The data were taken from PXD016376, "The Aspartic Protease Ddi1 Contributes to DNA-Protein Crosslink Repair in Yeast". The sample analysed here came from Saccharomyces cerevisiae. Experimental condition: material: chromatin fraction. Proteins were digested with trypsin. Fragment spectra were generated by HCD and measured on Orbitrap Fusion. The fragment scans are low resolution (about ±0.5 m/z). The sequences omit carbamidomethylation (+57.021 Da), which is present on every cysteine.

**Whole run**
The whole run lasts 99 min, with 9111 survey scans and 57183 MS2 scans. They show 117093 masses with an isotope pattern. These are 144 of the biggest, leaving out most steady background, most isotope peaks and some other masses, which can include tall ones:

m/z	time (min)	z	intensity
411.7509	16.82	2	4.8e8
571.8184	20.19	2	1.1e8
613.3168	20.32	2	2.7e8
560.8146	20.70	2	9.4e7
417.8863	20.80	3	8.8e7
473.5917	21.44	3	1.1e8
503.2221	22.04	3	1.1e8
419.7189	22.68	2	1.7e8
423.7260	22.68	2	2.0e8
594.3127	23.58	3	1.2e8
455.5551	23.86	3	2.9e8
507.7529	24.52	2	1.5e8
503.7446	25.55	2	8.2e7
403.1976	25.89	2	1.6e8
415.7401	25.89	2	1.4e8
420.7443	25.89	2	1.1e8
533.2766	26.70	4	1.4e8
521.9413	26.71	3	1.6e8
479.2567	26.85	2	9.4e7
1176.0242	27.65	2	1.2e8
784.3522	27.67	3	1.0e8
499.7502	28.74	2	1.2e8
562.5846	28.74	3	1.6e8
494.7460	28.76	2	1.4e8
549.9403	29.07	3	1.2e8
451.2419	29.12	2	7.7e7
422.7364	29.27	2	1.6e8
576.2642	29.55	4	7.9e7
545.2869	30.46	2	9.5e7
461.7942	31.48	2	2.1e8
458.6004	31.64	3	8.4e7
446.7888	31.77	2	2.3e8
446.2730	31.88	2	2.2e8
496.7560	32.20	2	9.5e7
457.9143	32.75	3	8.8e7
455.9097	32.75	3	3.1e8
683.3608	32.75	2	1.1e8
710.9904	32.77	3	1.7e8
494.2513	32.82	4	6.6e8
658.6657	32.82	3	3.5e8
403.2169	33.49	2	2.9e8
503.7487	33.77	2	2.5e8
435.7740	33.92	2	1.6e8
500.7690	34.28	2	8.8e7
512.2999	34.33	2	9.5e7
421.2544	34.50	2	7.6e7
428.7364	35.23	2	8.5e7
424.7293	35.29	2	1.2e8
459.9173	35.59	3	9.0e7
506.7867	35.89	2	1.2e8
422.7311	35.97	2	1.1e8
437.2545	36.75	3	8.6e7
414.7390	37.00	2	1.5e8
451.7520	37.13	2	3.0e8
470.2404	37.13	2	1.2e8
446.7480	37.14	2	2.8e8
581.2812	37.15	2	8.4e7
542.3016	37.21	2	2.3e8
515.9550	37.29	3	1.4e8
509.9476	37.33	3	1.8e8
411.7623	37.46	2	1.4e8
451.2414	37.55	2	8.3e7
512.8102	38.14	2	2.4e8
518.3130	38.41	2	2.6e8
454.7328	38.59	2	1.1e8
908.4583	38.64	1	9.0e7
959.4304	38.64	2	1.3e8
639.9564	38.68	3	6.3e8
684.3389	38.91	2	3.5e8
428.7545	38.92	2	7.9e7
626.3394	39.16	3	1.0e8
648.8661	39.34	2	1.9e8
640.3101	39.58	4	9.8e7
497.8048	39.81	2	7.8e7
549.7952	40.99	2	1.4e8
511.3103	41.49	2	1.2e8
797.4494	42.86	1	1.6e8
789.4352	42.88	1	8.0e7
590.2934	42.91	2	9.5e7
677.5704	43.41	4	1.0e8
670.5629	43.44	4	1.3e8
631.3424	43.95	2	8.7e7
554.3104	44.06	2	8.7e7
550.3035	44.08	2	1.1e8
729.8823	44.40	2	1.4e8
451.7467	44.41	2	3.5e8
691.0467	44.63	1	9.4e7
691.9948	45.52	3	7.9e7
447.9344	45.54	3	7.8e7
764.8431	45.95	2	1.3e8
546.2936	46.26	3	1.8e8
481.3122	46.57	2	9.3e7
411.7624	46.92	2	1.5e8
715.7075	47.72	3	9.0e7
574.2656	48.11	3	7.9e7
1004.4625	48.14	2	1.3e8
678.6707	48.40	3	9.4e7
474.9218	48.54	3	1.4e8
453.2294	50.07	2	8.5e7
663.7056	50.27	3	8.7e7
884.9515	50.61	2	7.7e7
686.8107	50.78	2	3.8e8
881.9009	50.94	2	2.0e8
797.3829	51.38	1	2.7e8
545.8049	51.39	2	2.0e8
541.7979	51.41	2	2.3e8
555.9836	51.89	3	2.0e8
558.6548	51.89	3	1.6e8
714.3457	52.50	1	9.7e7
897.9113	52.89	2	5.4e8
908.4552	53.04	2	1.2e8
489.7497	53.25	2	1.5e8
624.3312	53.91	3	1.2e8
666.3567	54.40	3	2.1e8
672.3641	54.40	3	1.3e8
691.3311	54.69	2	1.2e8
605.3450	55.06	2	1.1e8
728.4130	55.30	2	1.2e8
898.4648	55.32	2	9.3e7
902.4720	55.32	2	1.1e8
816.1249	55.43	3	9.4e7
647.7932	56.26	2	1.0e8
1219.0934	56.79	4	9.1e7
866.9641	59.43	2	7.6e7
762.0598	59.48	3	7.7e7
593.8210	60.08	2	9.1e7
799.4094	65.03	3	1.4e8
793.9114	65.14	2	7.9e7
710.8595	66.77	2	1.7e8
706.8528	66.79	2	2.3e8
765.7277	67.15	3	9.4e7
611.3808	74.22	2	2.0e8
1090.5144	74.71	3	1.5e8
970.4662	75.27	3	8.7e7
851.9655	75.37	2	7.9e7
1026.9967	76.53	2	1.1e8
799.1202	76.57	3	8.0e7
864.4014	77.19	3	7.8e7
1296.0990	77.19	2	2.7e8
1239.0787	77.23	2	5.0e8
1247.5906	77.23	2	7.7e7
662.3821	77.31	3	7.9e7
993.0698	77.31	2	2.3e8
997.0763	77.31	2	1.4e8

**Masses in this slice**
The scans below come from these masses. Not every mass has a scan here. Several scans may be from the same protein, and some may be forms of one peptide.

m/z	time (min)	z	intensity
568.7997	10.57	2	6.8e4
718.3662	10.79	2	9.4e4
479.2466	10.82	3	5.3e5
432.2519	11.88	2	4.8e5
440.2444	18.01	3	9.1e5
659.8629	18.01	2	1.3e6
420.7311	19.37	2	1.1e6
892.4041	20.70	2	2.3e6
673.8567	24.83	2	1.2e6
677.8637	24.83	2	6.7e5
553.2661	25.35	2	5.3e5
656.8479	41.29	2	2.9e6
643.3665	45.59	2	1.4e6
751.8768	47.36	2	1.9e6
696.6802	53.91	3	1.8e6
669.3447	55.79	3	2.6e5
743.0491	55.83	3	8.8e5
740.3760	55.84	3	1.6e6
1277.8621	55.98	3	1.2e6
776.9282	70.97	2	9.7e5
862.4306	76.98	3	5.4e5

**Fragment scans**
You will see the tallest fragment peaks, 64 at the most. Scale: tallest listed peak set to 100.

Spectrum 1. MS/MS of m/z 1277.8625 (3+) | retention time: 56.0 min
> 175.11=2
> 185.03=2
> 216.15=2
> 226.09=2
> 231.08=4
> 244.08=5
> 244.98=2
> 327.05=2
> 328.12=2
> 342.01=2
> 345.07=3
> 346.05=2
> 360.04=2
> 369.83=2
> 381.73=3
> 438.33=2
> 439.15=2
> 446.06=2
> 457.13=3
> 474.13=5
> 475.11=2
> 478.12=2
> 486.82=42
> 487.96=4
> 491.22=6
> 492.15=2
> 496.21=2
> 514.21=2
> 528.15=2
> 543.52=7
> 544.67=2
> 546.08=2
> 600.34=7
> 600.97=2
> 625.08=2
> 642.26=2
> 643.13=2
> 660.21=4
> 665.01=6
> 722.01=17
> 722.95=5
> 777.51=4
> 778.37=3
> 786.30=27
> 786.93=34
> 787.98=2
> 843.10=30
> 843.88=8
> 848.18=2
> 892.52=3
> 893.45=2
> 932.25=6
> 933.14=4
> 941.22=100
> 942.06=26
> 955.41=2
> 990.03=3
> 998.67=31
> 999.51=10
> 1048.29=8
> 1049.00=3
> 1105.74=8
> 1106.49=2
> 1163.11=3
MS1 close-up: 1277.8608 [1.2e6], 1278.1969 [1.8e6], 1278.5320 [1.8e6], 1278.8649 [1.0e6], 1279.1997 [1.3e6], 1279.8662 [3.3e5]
Interpreted peaks:
491.22: y4
381.73: y6(2+)
486.82: y8(2+)
543.52: y9(2+)
600.34: y10(2+)
665.01: y11(2+)
722.01: y12(2+)
786.30: y13(2+)
843.10: y14(2+)
892.52: y15(2+)
941.22: y16(2+)
998.67: y17(2+)
1048.29: y18(2+)
1105.74: y19(2+)
231.08: b2
345.07: b3
474.13: b4
660.21: b6
955.41: y8-17
457.13: b4-17
643.13: b6-17
475.11: b4 13C
492.15: y4 13C
First choice: DDNEGEDDEEDDEDDVDPVIENENIPLRDTTNR [secure, 99%]
From: Ribosome assembly protein RRB1 (RRB1, Q04225)

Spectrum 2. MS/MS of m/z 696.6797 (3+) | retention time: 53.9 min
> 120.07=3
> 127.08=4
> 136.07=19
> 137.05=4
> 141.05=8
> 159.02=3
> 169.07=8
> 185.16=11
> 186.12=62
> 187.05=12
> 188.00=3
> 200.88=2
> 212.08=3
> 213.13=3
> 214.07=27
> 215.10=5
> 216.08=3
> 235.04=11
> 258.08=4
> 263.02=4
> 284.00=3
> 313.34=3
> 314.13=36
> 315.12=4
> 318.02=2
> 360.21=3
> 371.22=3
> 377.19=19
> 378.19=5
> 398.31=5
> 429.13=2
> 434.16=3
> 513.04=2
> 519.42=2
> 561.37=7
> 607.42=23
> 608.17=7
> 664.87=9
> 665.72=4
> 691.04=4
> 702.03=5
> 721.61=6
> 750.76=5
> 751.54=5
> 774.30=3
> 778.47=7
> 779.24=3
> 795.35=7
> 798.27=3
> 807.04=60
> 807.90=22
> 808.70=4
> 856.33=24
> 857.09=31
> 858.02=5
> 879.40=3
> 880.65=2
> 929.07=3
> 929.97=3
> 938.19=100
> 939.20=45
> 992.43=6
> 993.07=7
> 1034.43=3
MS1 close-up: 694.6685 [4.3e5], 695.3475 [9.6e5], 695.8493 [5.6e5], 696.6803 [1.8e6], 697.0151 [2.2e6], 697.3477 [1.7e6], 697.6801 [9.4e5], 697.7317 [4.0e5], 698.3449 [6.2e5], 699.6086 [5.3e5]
Interpreted peaks:
185.16: y1
314.13: y2
429.13: y3
795.35: y6
607.42: y10(2+)
664.87: y11(2+)
807.04: y14(2+)
856.33: y15(2+)
938.19: y16(2+)
214.07: b2
377.19: b3
561.37: b10(2+)
360.21: b3-17
186.12: a2
120.07: imm. F
136.07: imm. Y
378.19: b3 13C
First choice: NVYVGNIDFVGDSLR[+10.0083]DER[+10.0083] [secure, 99%]
From: RNA-binding protein MRN1 (MRN1, Q08925)

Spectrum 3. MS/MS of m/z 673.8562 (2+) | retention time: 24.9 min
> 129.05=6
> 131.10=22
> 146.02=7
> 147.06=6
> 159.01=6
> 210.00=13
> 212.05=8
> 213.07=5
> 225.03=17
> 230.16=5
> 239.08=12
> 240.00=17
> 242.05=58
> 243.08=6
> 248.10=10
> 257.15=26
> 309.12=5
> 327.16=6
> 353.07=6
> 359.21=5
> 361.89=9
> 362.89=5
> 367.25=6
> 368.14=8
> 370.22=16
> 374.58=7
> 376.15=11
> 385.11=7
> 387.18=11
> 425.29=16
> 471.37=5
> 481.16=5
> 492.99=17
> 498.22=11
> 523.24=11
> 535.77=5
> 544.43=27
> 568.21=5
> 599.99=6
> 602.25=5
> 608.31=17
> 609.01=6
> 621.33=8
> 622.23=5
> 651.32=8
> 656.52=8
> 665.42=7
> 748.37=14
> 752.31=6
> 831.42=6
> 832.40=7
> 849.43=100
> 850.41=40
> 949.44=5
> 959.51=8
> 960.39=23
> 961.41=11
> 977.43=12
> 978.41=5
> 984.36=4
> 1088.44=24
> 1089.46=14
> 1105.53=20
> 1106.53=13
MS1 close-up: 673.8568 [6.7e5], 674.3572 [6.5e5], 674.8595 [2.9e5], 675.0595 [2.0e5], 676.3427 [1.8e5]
Interpreted peaks:
147.06: y1
248.10: y2
376.15: y3
523.24: y4
651.32: y5
752.31: y6
849.43: y7
425.29: y7(2+)
977.43: y8
1105.53: y9
242.05: b2
370.22: b3
498.22: b4
129.05: y1-18
230.16: y2-18
359.21: y3-17
831.42: y7-18
832.40: y7-17
959.51: y8-18
960.39: y8-17
1088.44: y9-17
544.43: y9-18(2+)
608.31: y10-18(2+)
225.03: b2-17
353.07: b3-17
481.16: b4-17
850.41: y7 13C
961.41: y8-17 13C
978.41: y8 13C
1089.46: y9-17 13C
1106.53: y9 13C
First choice: IQQQPTQFQTK [secure, 99%]
From: RNA-binding protein MRN1 (MRN1, Q08925)

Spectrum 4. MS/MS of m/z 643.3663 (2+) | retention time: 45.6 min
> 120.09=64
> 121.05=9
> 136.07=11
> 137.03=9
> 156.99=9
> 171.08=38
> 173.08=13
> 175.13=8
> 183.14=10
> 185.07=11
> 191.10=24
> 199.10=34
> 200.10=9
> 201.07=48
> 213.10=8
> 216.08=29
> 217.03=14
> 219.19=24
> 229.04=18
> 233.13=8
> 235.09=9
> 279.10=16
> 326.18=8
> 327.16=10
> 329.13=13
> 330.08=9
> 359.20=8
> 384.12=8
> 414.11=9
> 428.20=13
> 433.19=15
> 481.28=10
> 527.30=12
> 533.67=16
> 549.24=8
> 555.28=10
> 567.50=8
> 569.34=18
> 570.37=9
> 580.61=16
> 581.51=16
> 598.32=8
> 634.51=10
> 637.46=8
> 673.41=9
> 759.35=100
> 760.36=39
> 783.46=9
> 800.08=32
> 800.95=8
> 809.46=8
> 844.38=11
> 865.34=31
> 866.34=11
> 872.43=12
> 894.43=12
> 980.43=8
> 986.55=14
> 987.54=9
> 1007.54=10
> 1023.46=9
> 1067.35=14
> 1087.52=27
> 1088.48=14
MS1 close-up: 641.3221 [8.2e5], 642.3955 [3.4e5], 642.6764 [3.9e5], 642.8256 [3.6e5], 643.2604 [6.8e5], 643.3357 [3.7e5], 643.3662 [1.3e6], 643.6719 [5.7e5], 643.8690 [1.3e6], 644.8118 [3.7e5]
Interpreted peaks:
279.10: y2
549.24: y4
759.35: y6
872.43: y7
986.55: y8
1087.52: y9
199.10: b2
414.11: b4
527.30: b5
1007.54: b9
171.08: a2
634.51: precursor-18(2+)
136.07: imm. Y
760.36: y6 13C
987.54: y8 13C
1088.48: y9 13C
First choice: VVTNLPIRNPY [secure, 99%]
From: RNA-binding protein MRN1 (MRN1, Q08925)

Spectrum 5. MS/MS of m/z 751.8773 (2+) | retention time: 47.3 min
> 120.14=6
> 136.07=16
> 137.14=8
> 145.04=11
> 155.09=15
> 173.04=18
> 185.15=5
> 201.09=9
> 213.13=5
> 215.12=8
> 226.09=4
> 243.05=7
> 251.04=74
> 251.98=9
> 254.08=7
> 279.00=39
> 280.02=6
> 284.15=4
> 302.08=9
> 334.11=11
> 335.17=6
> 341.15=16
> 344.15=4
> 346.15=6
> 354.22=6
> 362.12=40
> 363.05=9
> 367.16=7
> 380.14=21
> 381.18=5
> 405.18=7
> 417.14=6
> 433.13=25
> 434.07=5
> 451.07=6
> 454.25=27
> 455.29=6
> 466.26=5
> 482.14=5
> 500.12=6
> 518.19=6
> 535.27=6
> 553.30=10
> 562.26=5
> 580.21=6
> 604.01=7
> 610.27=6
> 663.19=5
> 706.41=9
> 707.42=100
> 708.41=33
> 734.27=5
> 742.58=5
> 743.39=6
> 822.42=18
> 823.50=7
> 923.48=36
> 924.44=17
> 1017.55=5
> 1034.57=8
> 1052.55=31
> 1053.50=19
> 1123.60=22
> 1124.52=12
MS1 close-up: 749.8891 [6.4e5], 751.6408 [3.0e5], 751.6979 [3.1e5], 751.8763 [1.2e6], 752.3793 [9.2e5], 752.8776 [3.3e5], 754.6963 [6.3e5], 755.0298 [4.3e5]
Interpreted peaks:
155.09: y1
254.08: y2
341.15: y3
454.25: y4
553.30: y5
610.27: y6
707.42: y7
354.22: y7(2+)
822.42: y8
923.48: y9
1052.55: y10
1123.60: y11
279.00: b2
380.14: b3
451.07: b4
580.21: b5
535.27: y5-18
1034.57: y10-18
362.12: b3-18
433.13: b4-18
663.19: b6-18
251.04: a2
136.07: imm. Y
363.05: b3-18 13C
381.18: b3 13C
455.29: y4 13C
708.41: y7 13C
823.50: y8 13C
924.44: y9 13C
1053.50: y10 13C
1124.52: y11 13C
First choice: DYTAETDPGVLSVK[+8.0142] [secure, 99%]
From: Transaldolase NQM1 (NQM1, P53228)

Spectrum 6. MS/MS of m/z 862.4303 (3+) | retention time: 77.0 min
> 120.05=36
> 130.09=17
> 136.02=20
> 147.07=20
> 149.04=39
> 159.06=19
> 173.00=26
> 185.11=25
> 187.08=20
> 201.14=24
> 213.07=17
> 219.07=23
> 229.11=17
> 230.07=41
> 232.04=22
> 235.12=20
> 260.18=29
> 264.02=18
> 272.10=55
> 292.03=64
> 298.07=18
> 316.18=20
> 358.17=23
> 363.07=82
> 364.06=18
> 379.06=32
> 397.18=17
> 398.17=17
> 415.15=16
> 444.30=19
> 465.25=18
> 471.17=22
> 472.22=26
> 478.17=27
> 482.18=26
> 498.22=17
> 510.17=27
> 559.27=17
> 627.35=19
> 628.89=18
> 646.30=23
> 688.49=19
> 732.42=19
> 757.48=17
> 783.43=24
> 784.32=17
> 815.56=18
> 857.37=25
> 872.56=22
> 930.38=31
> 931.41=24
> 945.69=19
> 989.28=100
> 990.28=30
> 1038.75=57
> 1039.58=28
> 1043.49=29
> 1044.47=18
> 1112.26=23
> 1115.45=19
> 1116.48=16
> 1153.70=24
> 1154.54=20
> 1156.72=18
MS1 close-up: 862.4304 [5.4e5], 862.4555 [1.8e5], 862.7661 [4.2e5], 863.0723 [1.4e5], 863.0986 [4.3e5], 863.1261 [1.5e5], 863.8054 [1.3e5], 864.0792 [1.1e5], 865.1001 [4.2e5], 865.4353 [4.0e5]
Interpreted peaks:
147.07: y1
260.18: y2
187.08: y3(2+)
444.30: y4
559.27: y5
646.30: y6
783.43: y7
930.38: y8
1043.49: y9
1156.72: y10
815.56: y15(2+)
945.69: y17(2+)
989.28: y18(2+)
1038.75: y19(2+)
1112.26: y20(2+)
292.03: b2
363.07: b3
510.17: b4
130.09: y1-17
264.02: a2
482.18: a4
120.05: imm. F
364.06: b3 13C
1044.47: y9 13C
First choice: MCAFVSFIDESAALLFHSDAILK [secure, 99%]
From: RNA-binding protein MRN1 (MRN1, Q08925)

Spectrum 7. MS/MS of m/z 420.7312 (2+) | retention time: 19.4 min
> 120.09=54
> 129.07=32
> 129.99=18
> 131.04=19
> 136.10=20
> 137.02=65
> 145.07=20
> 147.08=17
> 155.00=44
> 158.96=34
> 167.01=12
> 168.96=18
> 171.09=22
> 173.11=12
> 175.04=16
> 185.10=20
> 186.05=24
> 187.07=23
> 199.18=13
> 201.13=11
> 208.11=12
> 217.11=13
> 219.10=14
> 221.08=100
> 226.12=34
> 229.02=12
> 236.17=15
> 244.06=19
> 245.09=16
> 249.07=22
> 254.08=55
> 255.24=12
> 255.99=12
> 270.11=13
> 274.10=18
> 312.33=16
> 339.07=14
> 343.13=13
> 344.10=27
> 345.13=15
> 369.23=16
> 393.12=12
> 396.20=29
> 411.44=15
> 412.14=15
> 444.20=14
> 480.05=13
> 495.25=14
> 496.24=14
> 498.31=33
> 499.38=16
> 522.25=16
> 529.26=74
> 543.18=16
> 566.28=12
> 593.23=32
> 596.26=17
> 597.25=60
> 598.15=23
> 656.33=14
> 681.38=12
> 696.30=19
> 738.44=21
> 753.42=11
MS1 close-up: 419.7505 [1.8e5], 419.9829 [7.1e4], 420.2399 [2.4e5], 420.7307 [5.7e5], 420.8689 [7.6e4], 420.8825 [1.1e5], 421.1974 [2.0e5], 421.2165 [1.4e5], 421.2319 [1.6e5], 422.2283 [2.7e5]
Interpreted peaks:
155.00: y1
254.08: y2
369.23: y3
498.31: y4
597.25: y5
696.30: y6
753.42: y7
145.07: b2
244.06: b3
343.13: b4
137.02: y1-18
226.12: b3-18
598.15: y5 13C
First choice: SGVVEDVK[+8.0142] [secure, 99%]
From: RNA-binding protein MRN1 (MRN1, Q08925)

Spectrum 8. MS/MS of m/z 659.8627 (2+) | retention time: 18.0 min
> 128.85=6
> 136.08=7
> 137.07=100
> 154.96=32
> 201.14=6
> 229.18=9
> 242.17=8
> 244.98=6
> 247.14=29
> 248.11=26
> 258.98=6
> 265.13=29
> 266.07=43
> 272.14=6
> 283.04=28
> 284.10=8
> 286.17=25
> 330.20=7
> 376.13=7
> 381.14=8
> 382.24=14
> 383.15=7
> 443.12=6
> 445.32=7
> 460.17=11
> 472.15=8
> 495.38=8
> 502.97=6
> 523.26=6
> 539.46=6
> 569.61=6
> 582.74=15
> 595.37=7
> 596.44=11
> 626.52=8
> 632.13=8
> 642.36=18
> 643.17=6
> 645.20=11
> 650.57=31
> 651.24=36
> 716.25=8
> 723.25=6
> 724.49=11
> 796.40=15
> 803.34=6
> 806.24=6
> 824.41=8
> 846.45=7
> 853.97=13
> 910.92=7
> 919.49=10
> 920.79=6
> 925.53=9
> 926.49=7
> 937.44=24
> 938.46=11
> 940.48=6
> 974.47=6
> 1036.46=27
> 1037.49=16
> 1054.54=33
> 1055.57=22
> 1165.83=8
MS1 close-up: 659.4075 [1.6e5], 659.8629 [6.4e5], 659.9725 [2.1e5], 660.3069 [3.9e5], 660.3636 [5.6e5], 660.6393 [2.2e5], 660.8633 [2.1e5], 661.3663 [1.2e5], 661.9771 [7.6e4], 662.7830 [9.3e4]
Interpreted peaks:
154.96: y1
283.04: y2
382.24: y3
495.38: y4
596.44: y5
796.40: y7
925.53: y8
1054.54: y9
265.13: b2
523.26: b4
723.25: b6
824.41: b7
937.44: b8
1036.46: b9
137.07: y1-18
266.07: y2-17
247.14: b2-18
376.13: b3-18
806.24: b7-18
919.49: b8-18
582.74: b10(2+) or y10-18(2+)
651.24: precursor-18(2+)
926.49: y8 13C
938.46: b8 13C
1055.57: y9 13C
First choice: K[+8.0142]QEEAETLVQK[+8.0142] [secure, 99%]
From: Ribosome assembly protein RRB1 (RRB1, Q04225)

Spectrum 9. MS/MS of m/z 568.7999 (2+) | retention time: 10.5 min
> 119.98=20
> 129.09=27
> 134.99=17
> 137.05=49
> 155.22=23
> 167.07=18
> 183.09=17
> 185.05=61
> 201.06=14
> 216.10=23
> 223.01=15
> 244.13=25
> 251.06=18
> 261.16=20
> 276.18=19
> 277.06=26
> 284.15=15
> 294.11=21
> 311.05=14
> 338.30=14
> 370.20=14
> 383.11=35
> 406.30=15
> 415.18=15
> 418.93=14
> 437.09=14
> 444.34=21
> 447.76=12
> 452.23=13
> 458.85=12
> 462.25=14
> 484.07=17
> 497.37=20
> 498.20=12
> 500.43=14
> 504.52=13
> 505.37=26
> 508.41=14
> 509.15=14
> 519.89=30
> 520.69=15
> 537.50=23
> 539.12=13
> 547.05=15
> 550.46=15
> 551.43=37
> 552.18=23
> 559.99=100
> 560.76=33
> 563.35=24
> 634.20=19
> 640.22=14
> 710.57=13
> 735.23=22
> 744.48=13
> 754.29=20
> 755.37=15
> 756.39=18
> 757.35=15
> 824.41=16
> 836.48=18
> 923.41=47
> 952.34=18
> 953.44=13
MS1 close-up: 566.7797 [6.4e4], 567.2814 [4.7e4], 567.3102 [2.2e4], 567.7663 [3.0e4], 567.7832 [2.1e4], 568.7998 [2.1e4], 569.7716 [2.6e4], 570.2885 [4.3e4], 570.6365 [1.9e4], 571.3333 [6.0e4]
Interpreted peaks: none made
First choice: unassigned

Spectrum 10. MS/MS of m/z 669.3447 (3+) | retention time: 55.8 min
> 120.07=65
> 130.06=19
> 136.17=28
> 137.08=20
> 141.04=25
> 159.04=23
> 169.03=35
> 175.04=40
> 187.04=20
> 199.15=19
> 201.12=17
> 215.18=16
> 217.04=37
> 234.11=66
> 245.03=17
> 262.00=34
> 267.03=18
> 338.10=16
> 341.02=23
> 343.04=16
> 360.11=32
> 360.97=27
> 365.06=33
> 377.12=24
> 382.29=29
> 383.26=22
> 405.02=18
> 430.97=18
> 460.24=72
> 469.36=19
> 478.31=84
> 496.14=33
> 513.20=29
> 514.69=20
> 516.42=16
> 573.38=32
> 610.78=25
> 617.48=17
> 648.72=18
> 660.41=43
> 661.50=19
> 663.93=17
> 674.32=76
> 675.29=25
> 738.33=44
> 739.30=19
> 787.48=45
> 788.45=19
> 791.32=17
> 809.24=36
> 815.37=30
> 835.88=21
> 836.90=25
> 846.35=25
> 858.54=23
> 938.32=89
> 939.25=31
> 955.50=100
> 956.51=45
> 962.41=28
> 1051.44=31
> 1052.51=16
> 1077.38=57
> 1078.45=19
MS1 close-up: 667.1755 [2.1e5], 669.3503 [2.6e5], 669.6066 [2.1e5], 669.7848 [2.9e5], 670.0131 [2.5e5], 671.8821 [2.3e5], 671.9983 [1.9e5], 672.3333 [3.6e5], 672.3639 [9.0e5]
Interpreted peaks:
175.04: y1
262.00: y2
460.24: y4
573.38: y5
674.32: y6
787.48: y7
858.54: y8
955.50: y9
478.31: y9(2+)
738.33: b6
809.24: b7
938.32: b8
1051.44: b9
610.78: b11(2+)
245.03: y2-17
791.32: b7-18
675.29: y6 13C
739.30: b6 13C
788.45: y7 13C
939.25: b8 13C
956.51: y9 13C
1052.51: b9 13C
First choice: DHEINEAELPALTLPTSR [secure, 99%]
From: ATP-dependent RNA helicase HCA4 (HCA4, P20448) (or a close relative)

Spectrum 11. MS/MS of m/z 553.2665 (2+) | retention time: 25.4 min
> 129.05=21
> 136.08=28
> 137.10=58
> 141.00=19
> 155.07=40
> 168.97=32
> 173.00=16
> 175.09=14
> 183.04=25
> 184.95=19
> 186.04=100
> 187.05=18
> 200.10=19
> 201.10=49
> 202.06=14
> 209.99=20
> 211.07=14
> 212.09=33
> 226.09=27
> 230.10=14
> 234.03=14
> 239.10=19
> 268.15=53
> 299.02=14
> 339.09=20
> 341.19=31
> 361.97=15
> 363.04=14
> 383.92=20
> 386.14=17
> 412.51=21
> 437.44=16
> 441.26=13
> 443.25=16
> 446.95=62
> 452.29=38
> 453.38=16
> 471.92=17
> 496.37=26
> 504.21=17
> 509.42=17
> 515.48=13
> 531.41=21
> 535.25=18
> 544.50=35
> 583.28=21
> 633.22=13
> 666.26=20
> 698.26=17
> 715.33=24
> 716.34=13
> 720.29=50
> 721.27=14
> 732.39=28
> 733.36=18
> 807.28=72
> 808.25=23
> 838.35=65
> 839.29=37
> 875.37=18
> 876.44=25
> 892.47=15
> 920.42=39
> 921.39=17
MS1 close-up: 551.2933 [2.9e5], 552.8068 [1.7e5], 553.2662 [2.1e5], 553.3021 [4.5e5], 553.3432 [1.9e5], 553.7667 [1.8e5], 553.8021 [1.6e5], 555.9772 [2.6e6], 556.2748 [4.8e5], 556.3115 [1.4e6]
Interpreted peaks:
155.07: y1
226.09: y2
341.19: y3
633.22: y5
720.29: y6
807.28: y7
920.42: y8
186.04: b2
299.02: b3
386.14: b4
137.10: y1-18
168.97: b2-17
544.50: precursor-18(2+)
136.08: imm. Y
721.27: y6 13C
808.25: y7 13C
921.39: y8 13C
First choice: ANLSSYEDAK[+8.0142] [secure, 99%]
From: DUB-associated factor 1 (DUF1, Q99247)

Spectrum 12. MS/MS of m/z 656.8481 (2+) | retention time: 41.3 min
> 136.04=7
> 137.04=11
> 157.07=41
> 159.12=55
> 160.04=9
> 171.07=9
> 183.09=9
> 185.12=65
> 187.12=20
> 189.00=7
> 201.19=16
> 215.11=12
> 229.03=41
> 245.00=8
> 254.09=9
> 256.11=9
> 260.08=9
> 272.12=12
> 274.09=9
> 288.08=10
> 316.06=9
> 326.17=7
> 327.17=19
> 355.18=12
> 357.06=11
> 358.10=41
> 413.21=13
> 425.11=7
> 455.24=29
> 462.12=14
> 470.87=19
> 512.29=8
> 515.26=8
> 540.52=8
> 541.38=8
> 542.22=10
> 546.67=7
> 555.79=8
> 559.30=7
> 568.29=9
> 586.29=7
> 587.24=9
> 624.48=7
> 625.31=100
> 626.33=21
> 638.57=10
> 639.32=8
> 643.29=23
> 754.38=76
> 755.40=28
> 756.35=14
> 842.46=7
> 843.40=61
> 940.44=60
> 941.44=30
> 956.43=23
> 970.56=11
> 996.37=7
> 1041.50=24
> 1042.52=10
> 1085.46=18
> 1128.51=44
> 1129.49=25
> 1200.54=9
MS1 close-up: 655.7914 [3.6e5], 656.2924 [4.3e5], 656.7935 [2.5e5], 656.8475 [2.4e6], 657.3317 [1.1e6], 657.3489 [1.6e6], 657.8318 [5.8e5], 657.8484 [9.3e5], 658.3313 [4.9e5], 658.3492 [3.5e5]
Interpreted peaks:
256.11: y2
327.17: y3
455.24: y4
568.29: y5
625.31: y6
754.38: y7
940.44: y8
470.87: y8(2+)
1041.50: y9
1128.51: y10
272.12: b3
559.30: b5
512.29: y9-18(2+)
555.79: y10-18(2+)
254.09: b3-18
355.18: b4-18
541.38: b5-18
157.07: a2
185.12: y1 or b2
159.12: imm. W
626.33: y6 13C
755.40: y7 13C
941.44: y8 13C
1042.52: y9 13C
1129.49: y10 13C
First choice: IASTWEGIQAAR[+10.0083] [secure, 99%]
From: Transaldolase NQM1 (NQM1, P53228)

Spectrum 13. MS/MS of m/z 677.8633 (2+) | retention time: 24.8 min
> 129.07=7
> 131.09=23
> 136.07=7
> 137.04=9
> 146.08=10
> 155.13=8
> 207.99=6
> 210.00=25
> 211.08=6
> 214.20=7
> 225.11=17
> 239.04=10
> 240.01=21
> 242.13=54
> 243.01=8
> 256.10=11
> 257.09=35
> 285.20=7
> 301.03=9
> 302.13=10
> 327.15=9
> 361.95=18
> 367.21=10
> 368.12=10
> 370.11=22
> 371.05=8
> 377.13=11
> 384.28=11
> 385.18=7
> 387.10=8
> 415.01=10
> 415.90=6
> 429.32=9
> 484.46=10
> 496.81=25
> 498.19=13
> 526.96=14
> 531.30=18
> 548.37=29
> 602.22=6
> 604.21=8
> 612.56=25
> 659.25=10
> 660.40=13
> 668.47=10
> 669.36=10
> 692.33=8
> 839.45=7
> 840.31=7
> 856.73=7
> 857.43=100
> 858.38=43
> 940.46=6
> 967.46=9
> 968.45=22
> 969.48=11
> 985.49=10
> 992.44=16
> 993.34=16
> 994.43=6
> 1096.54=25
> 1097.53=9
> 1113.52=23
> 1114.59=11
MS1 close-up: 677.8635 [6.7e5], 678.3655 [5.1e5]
Compared with scan 3, the neutral mass is about 8.01 Da heavier. Recurring here: scan 3's b2, b3 and b4. Moved by the same mass: that scan's y1 to 155.13, y2 to 256.10, y3 to 384.28, y4 to 531.30, y5 to 659.25.
Interpreted peaks:
155.13: y1
256.10: y2
384.28: y3
531.30: y4
659.25: y5
857.43: y7
429.32: y7(2+)
985.49: y8
1113.52: y9
242.13: b2
370.11: b3
498.19: b4
137.04: y1-18
367.21: y3-17
839.45: y7-18
840.31: y7-17
967.46: y8-18
968.45: y8-17
1096.54: y9-17
225.11: b2-17
214.20: a2
371.05: b3 13C
858.38: y7 13C
969.48: y8-17 13C
1097.53: y9-17 13C
1114.59: y9 13C
First choice: IQQQPTQFQTK[+8.0142] [secure, 99%]
From: RNA-binding protein MRN1 (MRN1, Q08925)

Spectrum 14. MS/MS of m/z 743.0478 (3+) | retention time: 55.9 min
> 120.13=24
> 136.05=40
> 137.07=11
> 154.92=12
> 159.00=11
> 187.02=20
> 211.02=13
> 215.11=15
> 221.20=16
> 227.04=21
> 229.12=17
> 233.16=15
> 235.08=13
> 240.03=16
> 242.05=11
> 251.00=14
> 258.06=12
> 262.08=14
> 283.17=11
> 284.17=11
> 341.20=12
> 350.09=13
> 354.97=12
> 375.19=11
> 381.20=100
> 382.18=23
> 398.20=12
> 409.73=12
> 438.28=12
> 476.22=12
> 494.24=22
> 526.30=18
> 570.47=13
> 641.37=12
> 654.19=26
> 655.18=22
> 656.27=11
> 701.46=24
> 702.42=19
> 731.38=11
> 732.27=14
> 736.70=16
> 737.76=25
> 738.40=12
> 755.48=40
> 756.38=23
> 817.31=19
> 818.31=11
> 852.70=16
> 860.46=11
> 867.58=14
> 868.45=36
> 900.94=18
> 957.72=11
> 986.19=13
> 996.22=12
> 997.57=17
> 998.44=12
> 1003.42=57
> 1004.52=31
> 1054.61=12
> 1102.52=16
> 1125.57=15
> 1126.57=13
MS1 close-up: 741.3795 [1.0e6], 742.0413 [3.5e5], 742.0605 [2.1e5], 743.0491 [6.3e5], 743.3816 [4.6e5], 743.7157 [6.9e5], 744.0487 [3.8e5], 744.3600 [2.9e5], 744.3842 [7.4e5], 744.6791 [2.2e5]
Interpreted peaks:
284.17: y2
381.20: y3
494.24: y4
641.37: y5
755.48: y6
868.45: y7
1125.57: y9
398.20: b3
526.30: b4
817.31: b6
1003.42: b8
1102.52: b9
867.58: b14(2+)
476.22: y4-18
738.40: y6-17
120.13: imm. F
136.05: imm. Y
382.18: y3 13C
756.38: y6 13C
818.31: b6 13C
1004.52: b8 13C
1126.57: y9 13C
First choice: HIFQQYGEVEQINFLPEK[+8.0142] [secure, 99%]
From: RNA-binding protein MRN1 (MRN1, Q08925)

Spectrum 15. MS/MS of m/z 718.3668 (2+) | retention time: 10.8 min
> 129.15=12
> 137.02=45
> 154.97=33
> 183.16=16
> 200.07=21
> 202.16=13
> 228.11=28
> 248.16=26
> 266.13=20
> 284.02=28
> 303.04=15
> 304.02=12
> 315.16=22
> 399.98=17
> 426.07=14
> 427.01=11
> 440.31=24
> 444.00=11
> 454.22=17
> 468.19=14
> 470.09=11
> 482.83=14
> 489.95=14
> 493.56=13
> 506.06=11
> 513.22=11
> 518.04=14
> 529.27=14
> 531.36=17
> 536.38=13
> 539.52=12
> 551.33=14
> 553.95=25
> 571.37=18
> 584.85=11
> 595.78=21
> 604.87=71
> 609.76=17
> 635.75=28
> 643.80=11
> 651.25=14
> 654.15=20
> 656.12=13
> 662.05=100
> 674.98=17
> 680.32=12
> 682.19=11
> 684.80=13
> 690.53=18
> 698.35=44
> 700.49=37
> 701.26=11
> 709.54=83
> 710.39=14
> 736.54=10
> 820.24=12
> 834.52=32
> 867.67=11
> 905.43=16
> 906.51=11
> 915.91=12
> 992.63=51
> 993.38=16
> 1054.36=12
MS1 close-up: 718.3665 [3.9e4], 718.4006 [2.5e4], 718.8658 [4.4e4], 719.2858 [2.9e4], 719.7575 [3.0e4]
Interpreted peaks:
154.97: y1
284.02: y2
440.31: y4
698.35: y6
834.52: y7
905.43: y8
992.63: y9
604.87: y11(2+)
662.05: y12(2+)
228.11: b2
315.16: b3
531.36: b5
137.02: y1-18
266.13: y2-18
551.33: y5-18
680.32: y6-18
426.07: b4-18
513.22: b5-18
200.07: a2
709.54: precursor-18(2+)
906.51: y8 13C
First choice: LNSESAK[+8.0142]EEGVEK[+8.0142] [secure, 99%]
From: Transaldolase NQM1 (NQM1, P53228)

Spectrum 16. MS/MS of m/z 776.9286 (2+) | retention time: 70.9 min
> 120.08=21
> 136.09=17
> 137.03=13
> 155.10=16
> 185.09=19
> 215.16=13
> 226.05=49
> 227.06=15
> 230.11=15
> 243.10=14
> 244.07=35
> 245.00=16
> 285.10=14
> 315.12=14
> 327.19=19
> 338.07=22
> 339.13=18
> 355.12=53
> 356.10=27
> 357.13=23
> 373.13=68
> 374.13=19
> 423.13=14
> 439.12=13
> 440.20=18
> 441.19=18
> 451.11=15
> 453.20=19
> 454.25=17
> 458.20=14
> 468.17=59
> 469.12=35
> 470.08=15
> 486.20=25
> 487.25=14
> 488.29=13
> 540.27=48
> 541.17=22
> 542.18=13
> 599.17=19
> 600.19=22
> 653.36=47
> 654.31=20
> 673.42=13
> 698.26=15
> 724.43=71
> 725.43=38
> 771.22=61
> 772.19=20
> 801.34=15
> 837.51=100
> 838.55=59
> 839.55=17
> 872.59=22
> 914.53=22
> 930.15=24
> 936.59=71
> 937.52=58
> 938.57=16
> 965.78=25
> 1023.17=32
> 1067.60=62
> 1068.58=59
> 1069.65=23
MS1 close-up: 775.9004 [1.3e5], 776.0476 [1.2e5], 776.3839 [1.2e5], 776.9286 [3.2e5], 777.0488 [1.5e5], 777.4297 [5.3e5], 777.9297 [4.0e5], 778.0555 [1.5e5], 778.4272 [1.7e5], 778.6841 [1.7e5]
Interpreted peaks:
155.10: y1
453.20: y4
540.27: y5
653.36: y6
724.43: y7
837.51: y8
936.59: y9
1067.60: y10
244.07: b2
373.13: b3
486.20: b4
355.12: b3-18
468.17: b4-18
599.17: b5-18
600.19: b5-17
698.26: b6-18
458.20: a4
226.05: y2 or b2-18
374.13: b3 13C
541.17: y5 13C
654.31: y6 13C
725.43: y7 13C
838.55: y8 13C
First choice: ENELMVLALSNLAK[+8.0142] [secure, 99%]
From: Ribosome assembly protein RRB1 (RRB1, Q04225)

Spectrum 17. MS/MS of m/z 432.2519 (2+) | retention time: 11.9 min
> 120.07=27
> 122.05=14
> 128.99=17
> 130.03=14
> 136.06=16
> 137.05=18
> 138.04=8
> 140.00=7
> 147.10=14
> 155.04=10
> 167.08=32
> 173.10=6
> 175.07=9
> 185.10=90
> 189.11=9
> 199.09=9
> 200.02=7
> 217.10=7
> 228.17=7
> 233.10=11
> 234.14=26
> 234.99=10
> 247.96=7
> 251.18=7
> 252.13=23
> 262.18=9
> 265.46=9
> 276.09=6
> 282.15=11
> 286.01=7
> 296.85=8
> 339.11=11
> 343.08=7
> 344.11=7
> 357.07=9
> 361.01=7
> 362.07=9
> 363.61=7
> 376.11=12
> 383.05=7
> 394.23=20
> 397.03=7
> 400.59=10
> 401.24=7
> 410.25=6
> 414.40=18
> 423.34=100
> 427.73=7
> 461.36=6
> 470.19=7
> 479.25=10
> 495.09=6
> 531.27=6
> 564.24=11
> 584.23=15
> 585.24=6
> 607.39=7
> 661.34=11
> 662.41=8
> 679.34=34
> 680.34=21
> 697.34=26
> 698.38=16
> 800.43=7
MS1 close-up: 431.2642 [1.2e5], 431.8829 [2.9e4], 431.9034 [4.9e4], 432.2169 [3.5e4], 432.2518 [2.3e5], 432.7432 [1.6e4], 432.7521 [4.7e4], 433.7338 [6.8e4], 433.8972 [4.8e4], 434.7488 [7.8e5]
Interpreted peaks:
185.10: y1
357.07: y3
470.19: y4
584.23: y5
697.34: y6
394.23: b3
564.24: b5
679.34: b6
167.08: y1-18
282.15: y2-18
339.11: y3-18
262.18: b2-18
376.11: b3-18
661.34: b6-18
252.13: a2
479.25: a4
423.34: precursor-18(2+)
585.24: y5 13C
698.38: y6 13C
First choice: R[+10.0083]LNIGDR[+10.0083] [secure, 99%]
From: RNA-binding protein MRN1 (MRN1, Q08925)

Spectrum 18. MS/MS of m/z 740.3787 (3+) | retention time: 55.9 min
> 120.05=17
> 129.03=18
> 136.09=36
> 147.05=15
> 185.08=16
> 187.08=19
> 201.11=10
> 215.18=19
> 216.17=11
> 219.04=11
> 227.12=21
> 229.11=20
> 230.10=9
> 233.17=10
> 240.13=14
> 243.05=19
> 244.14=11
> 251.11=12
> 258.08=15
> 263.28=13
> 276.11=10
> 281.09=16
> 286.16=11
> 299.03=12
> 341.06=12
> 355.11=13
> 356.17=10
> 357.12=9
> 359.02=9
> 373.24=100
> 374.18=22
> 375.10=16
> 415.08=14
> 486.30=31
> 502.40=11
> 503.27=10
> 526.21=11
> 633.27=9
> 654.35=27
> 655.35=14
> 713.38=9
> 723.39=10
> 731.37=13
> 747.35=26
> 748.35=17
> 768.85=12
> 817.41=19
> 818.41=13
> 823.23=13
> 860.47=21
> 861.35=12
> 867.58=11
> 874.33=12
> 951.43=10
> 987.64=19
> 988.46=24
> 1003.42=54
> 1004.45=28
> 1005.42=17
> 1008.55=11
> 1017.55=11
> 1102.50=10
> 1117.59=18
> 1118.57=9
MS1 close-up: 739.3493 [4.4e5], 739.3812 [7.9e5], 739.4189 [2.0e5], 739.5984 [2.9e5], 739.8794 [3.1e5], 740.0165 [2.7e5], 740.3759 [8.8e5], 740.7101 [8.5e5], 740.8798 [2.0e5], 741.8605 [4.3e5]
Against scan 14, this peptide measures about 8.01 Da lighter. The peaks in common include that scan's b4, b6, b8, b9 and b14(2+). Moved by the same mass: scan 14's y2 to 276.11, y3 to 373.24, y4 to 486.30, y5 to 633.27, y6 to 747.35.
Interpreted peaks:
147.05: y1
276.11: y2
373.24: y3
187.08: y3(2+)
486.30: y4
633.27: y5
747.35: y6
860.47: y7
988.46: y8
1117.59: y9
251.11: b2
526.21: b4
654.35: b5
817.41: b6
874.33: b7
1003.42: b8
502.40: b8(2+)
1102.50: b9
867.58: b14(2+)
233.17: b2-18
120.05: imm. F
136.09: imm. Y
374.18: y3 13C
655.35: b5 13C
818.41: b6 13C
861.35: y7 13C
1004.45: b8 13C
1118.57: y9 13C
First choice: HIFQQYGEVEQINFLPEK [secure, 99%]
From: RNA-binding protein MRN1 (MRN1, Q08925)

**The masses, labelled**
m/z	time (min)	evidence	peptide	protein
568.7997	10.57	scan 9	not assigned	-
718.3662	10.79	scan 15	LNSESAK[+8.0142]EEGVEK[+8.0142]	NQM1
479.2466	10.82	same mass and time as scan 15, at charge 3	LNSESAK[+8.0142]EEGVEK[+8.0142]	NQM1
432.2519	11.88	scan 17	R[+10.0083]LNIGDR[+10.0083]	MRN1
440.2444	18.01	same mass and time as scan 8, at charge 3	K[+8.0142]QEEAETLVQK[+8.0142]	RRB1
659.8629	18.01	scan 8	K[+8.0142]QEEAETLVQK[+8.0142]	RRB1
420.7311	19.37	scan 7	SGVVEDVK[+8.0142]	MRN1
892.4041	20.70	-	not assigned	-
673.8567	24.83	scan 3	IQQQPTQFQTK	MRN1
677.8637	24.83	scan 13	IQQQPTQFQTK[+8.0142]	MRN1
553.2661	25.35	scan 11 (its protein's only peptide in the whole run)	ANLSSYEDAK[+8.0142]	DUF1 (rests on one peptide)
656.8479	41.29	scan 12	IASTWEGIQAAR[+10.0083]	NQM1
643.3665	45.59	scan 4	VVTNLPIRNPY	MRN1
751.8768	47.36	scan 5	DYTAETDPGVLSVK[+8.0142]	NQM1
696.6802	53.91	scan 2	NVYVGNIDFVGDSLR[+10.0083]DER[+10.0083]	MRN1
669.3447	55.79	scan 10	DHEINEAELPALTLPTSR	HCA4 (or a close relative)
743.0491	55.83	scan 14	HIFQQYGEVEQINFLPEK[+8.0142]	MRN1
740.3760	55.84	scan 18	HIFQQYGEVEQINFLPEK	MRN1
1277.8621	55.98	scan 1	DDNEGEDDEEDDEDDVDPVIENENIPLRDTTNR	RRB1
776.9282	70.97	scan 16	ENELMVLALSNLAK[+8.0142]	RRB1
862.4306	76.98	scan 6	MCAFVSFIDESAALLFHSDAILK	MRN1

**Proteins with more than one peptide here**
- Scans 1, 8 and 16: 3 peptides of Ribosome assembly protein RRB1 (RRB1, Q04225). These scans cover residues 73-83, 164-177 and 182-214 of its 511 residues.
- Scans 2, 3, 4, 6, 7, 13, 14, 17 and 18: 7 peptides of RNA-binding protein MRN1 (MRN1, Q08925). These scans cover residues 101-111, 223-230, 236-265, 348-358, 523-540 and 549-566 of its 612 residues.
- Scans 5, 12 and 15: 3 peptides of Transaldolase NQM1 (NQM1, P53228). These scans cover residues 145-156, 206-219 and 275-287 of its 333 residues.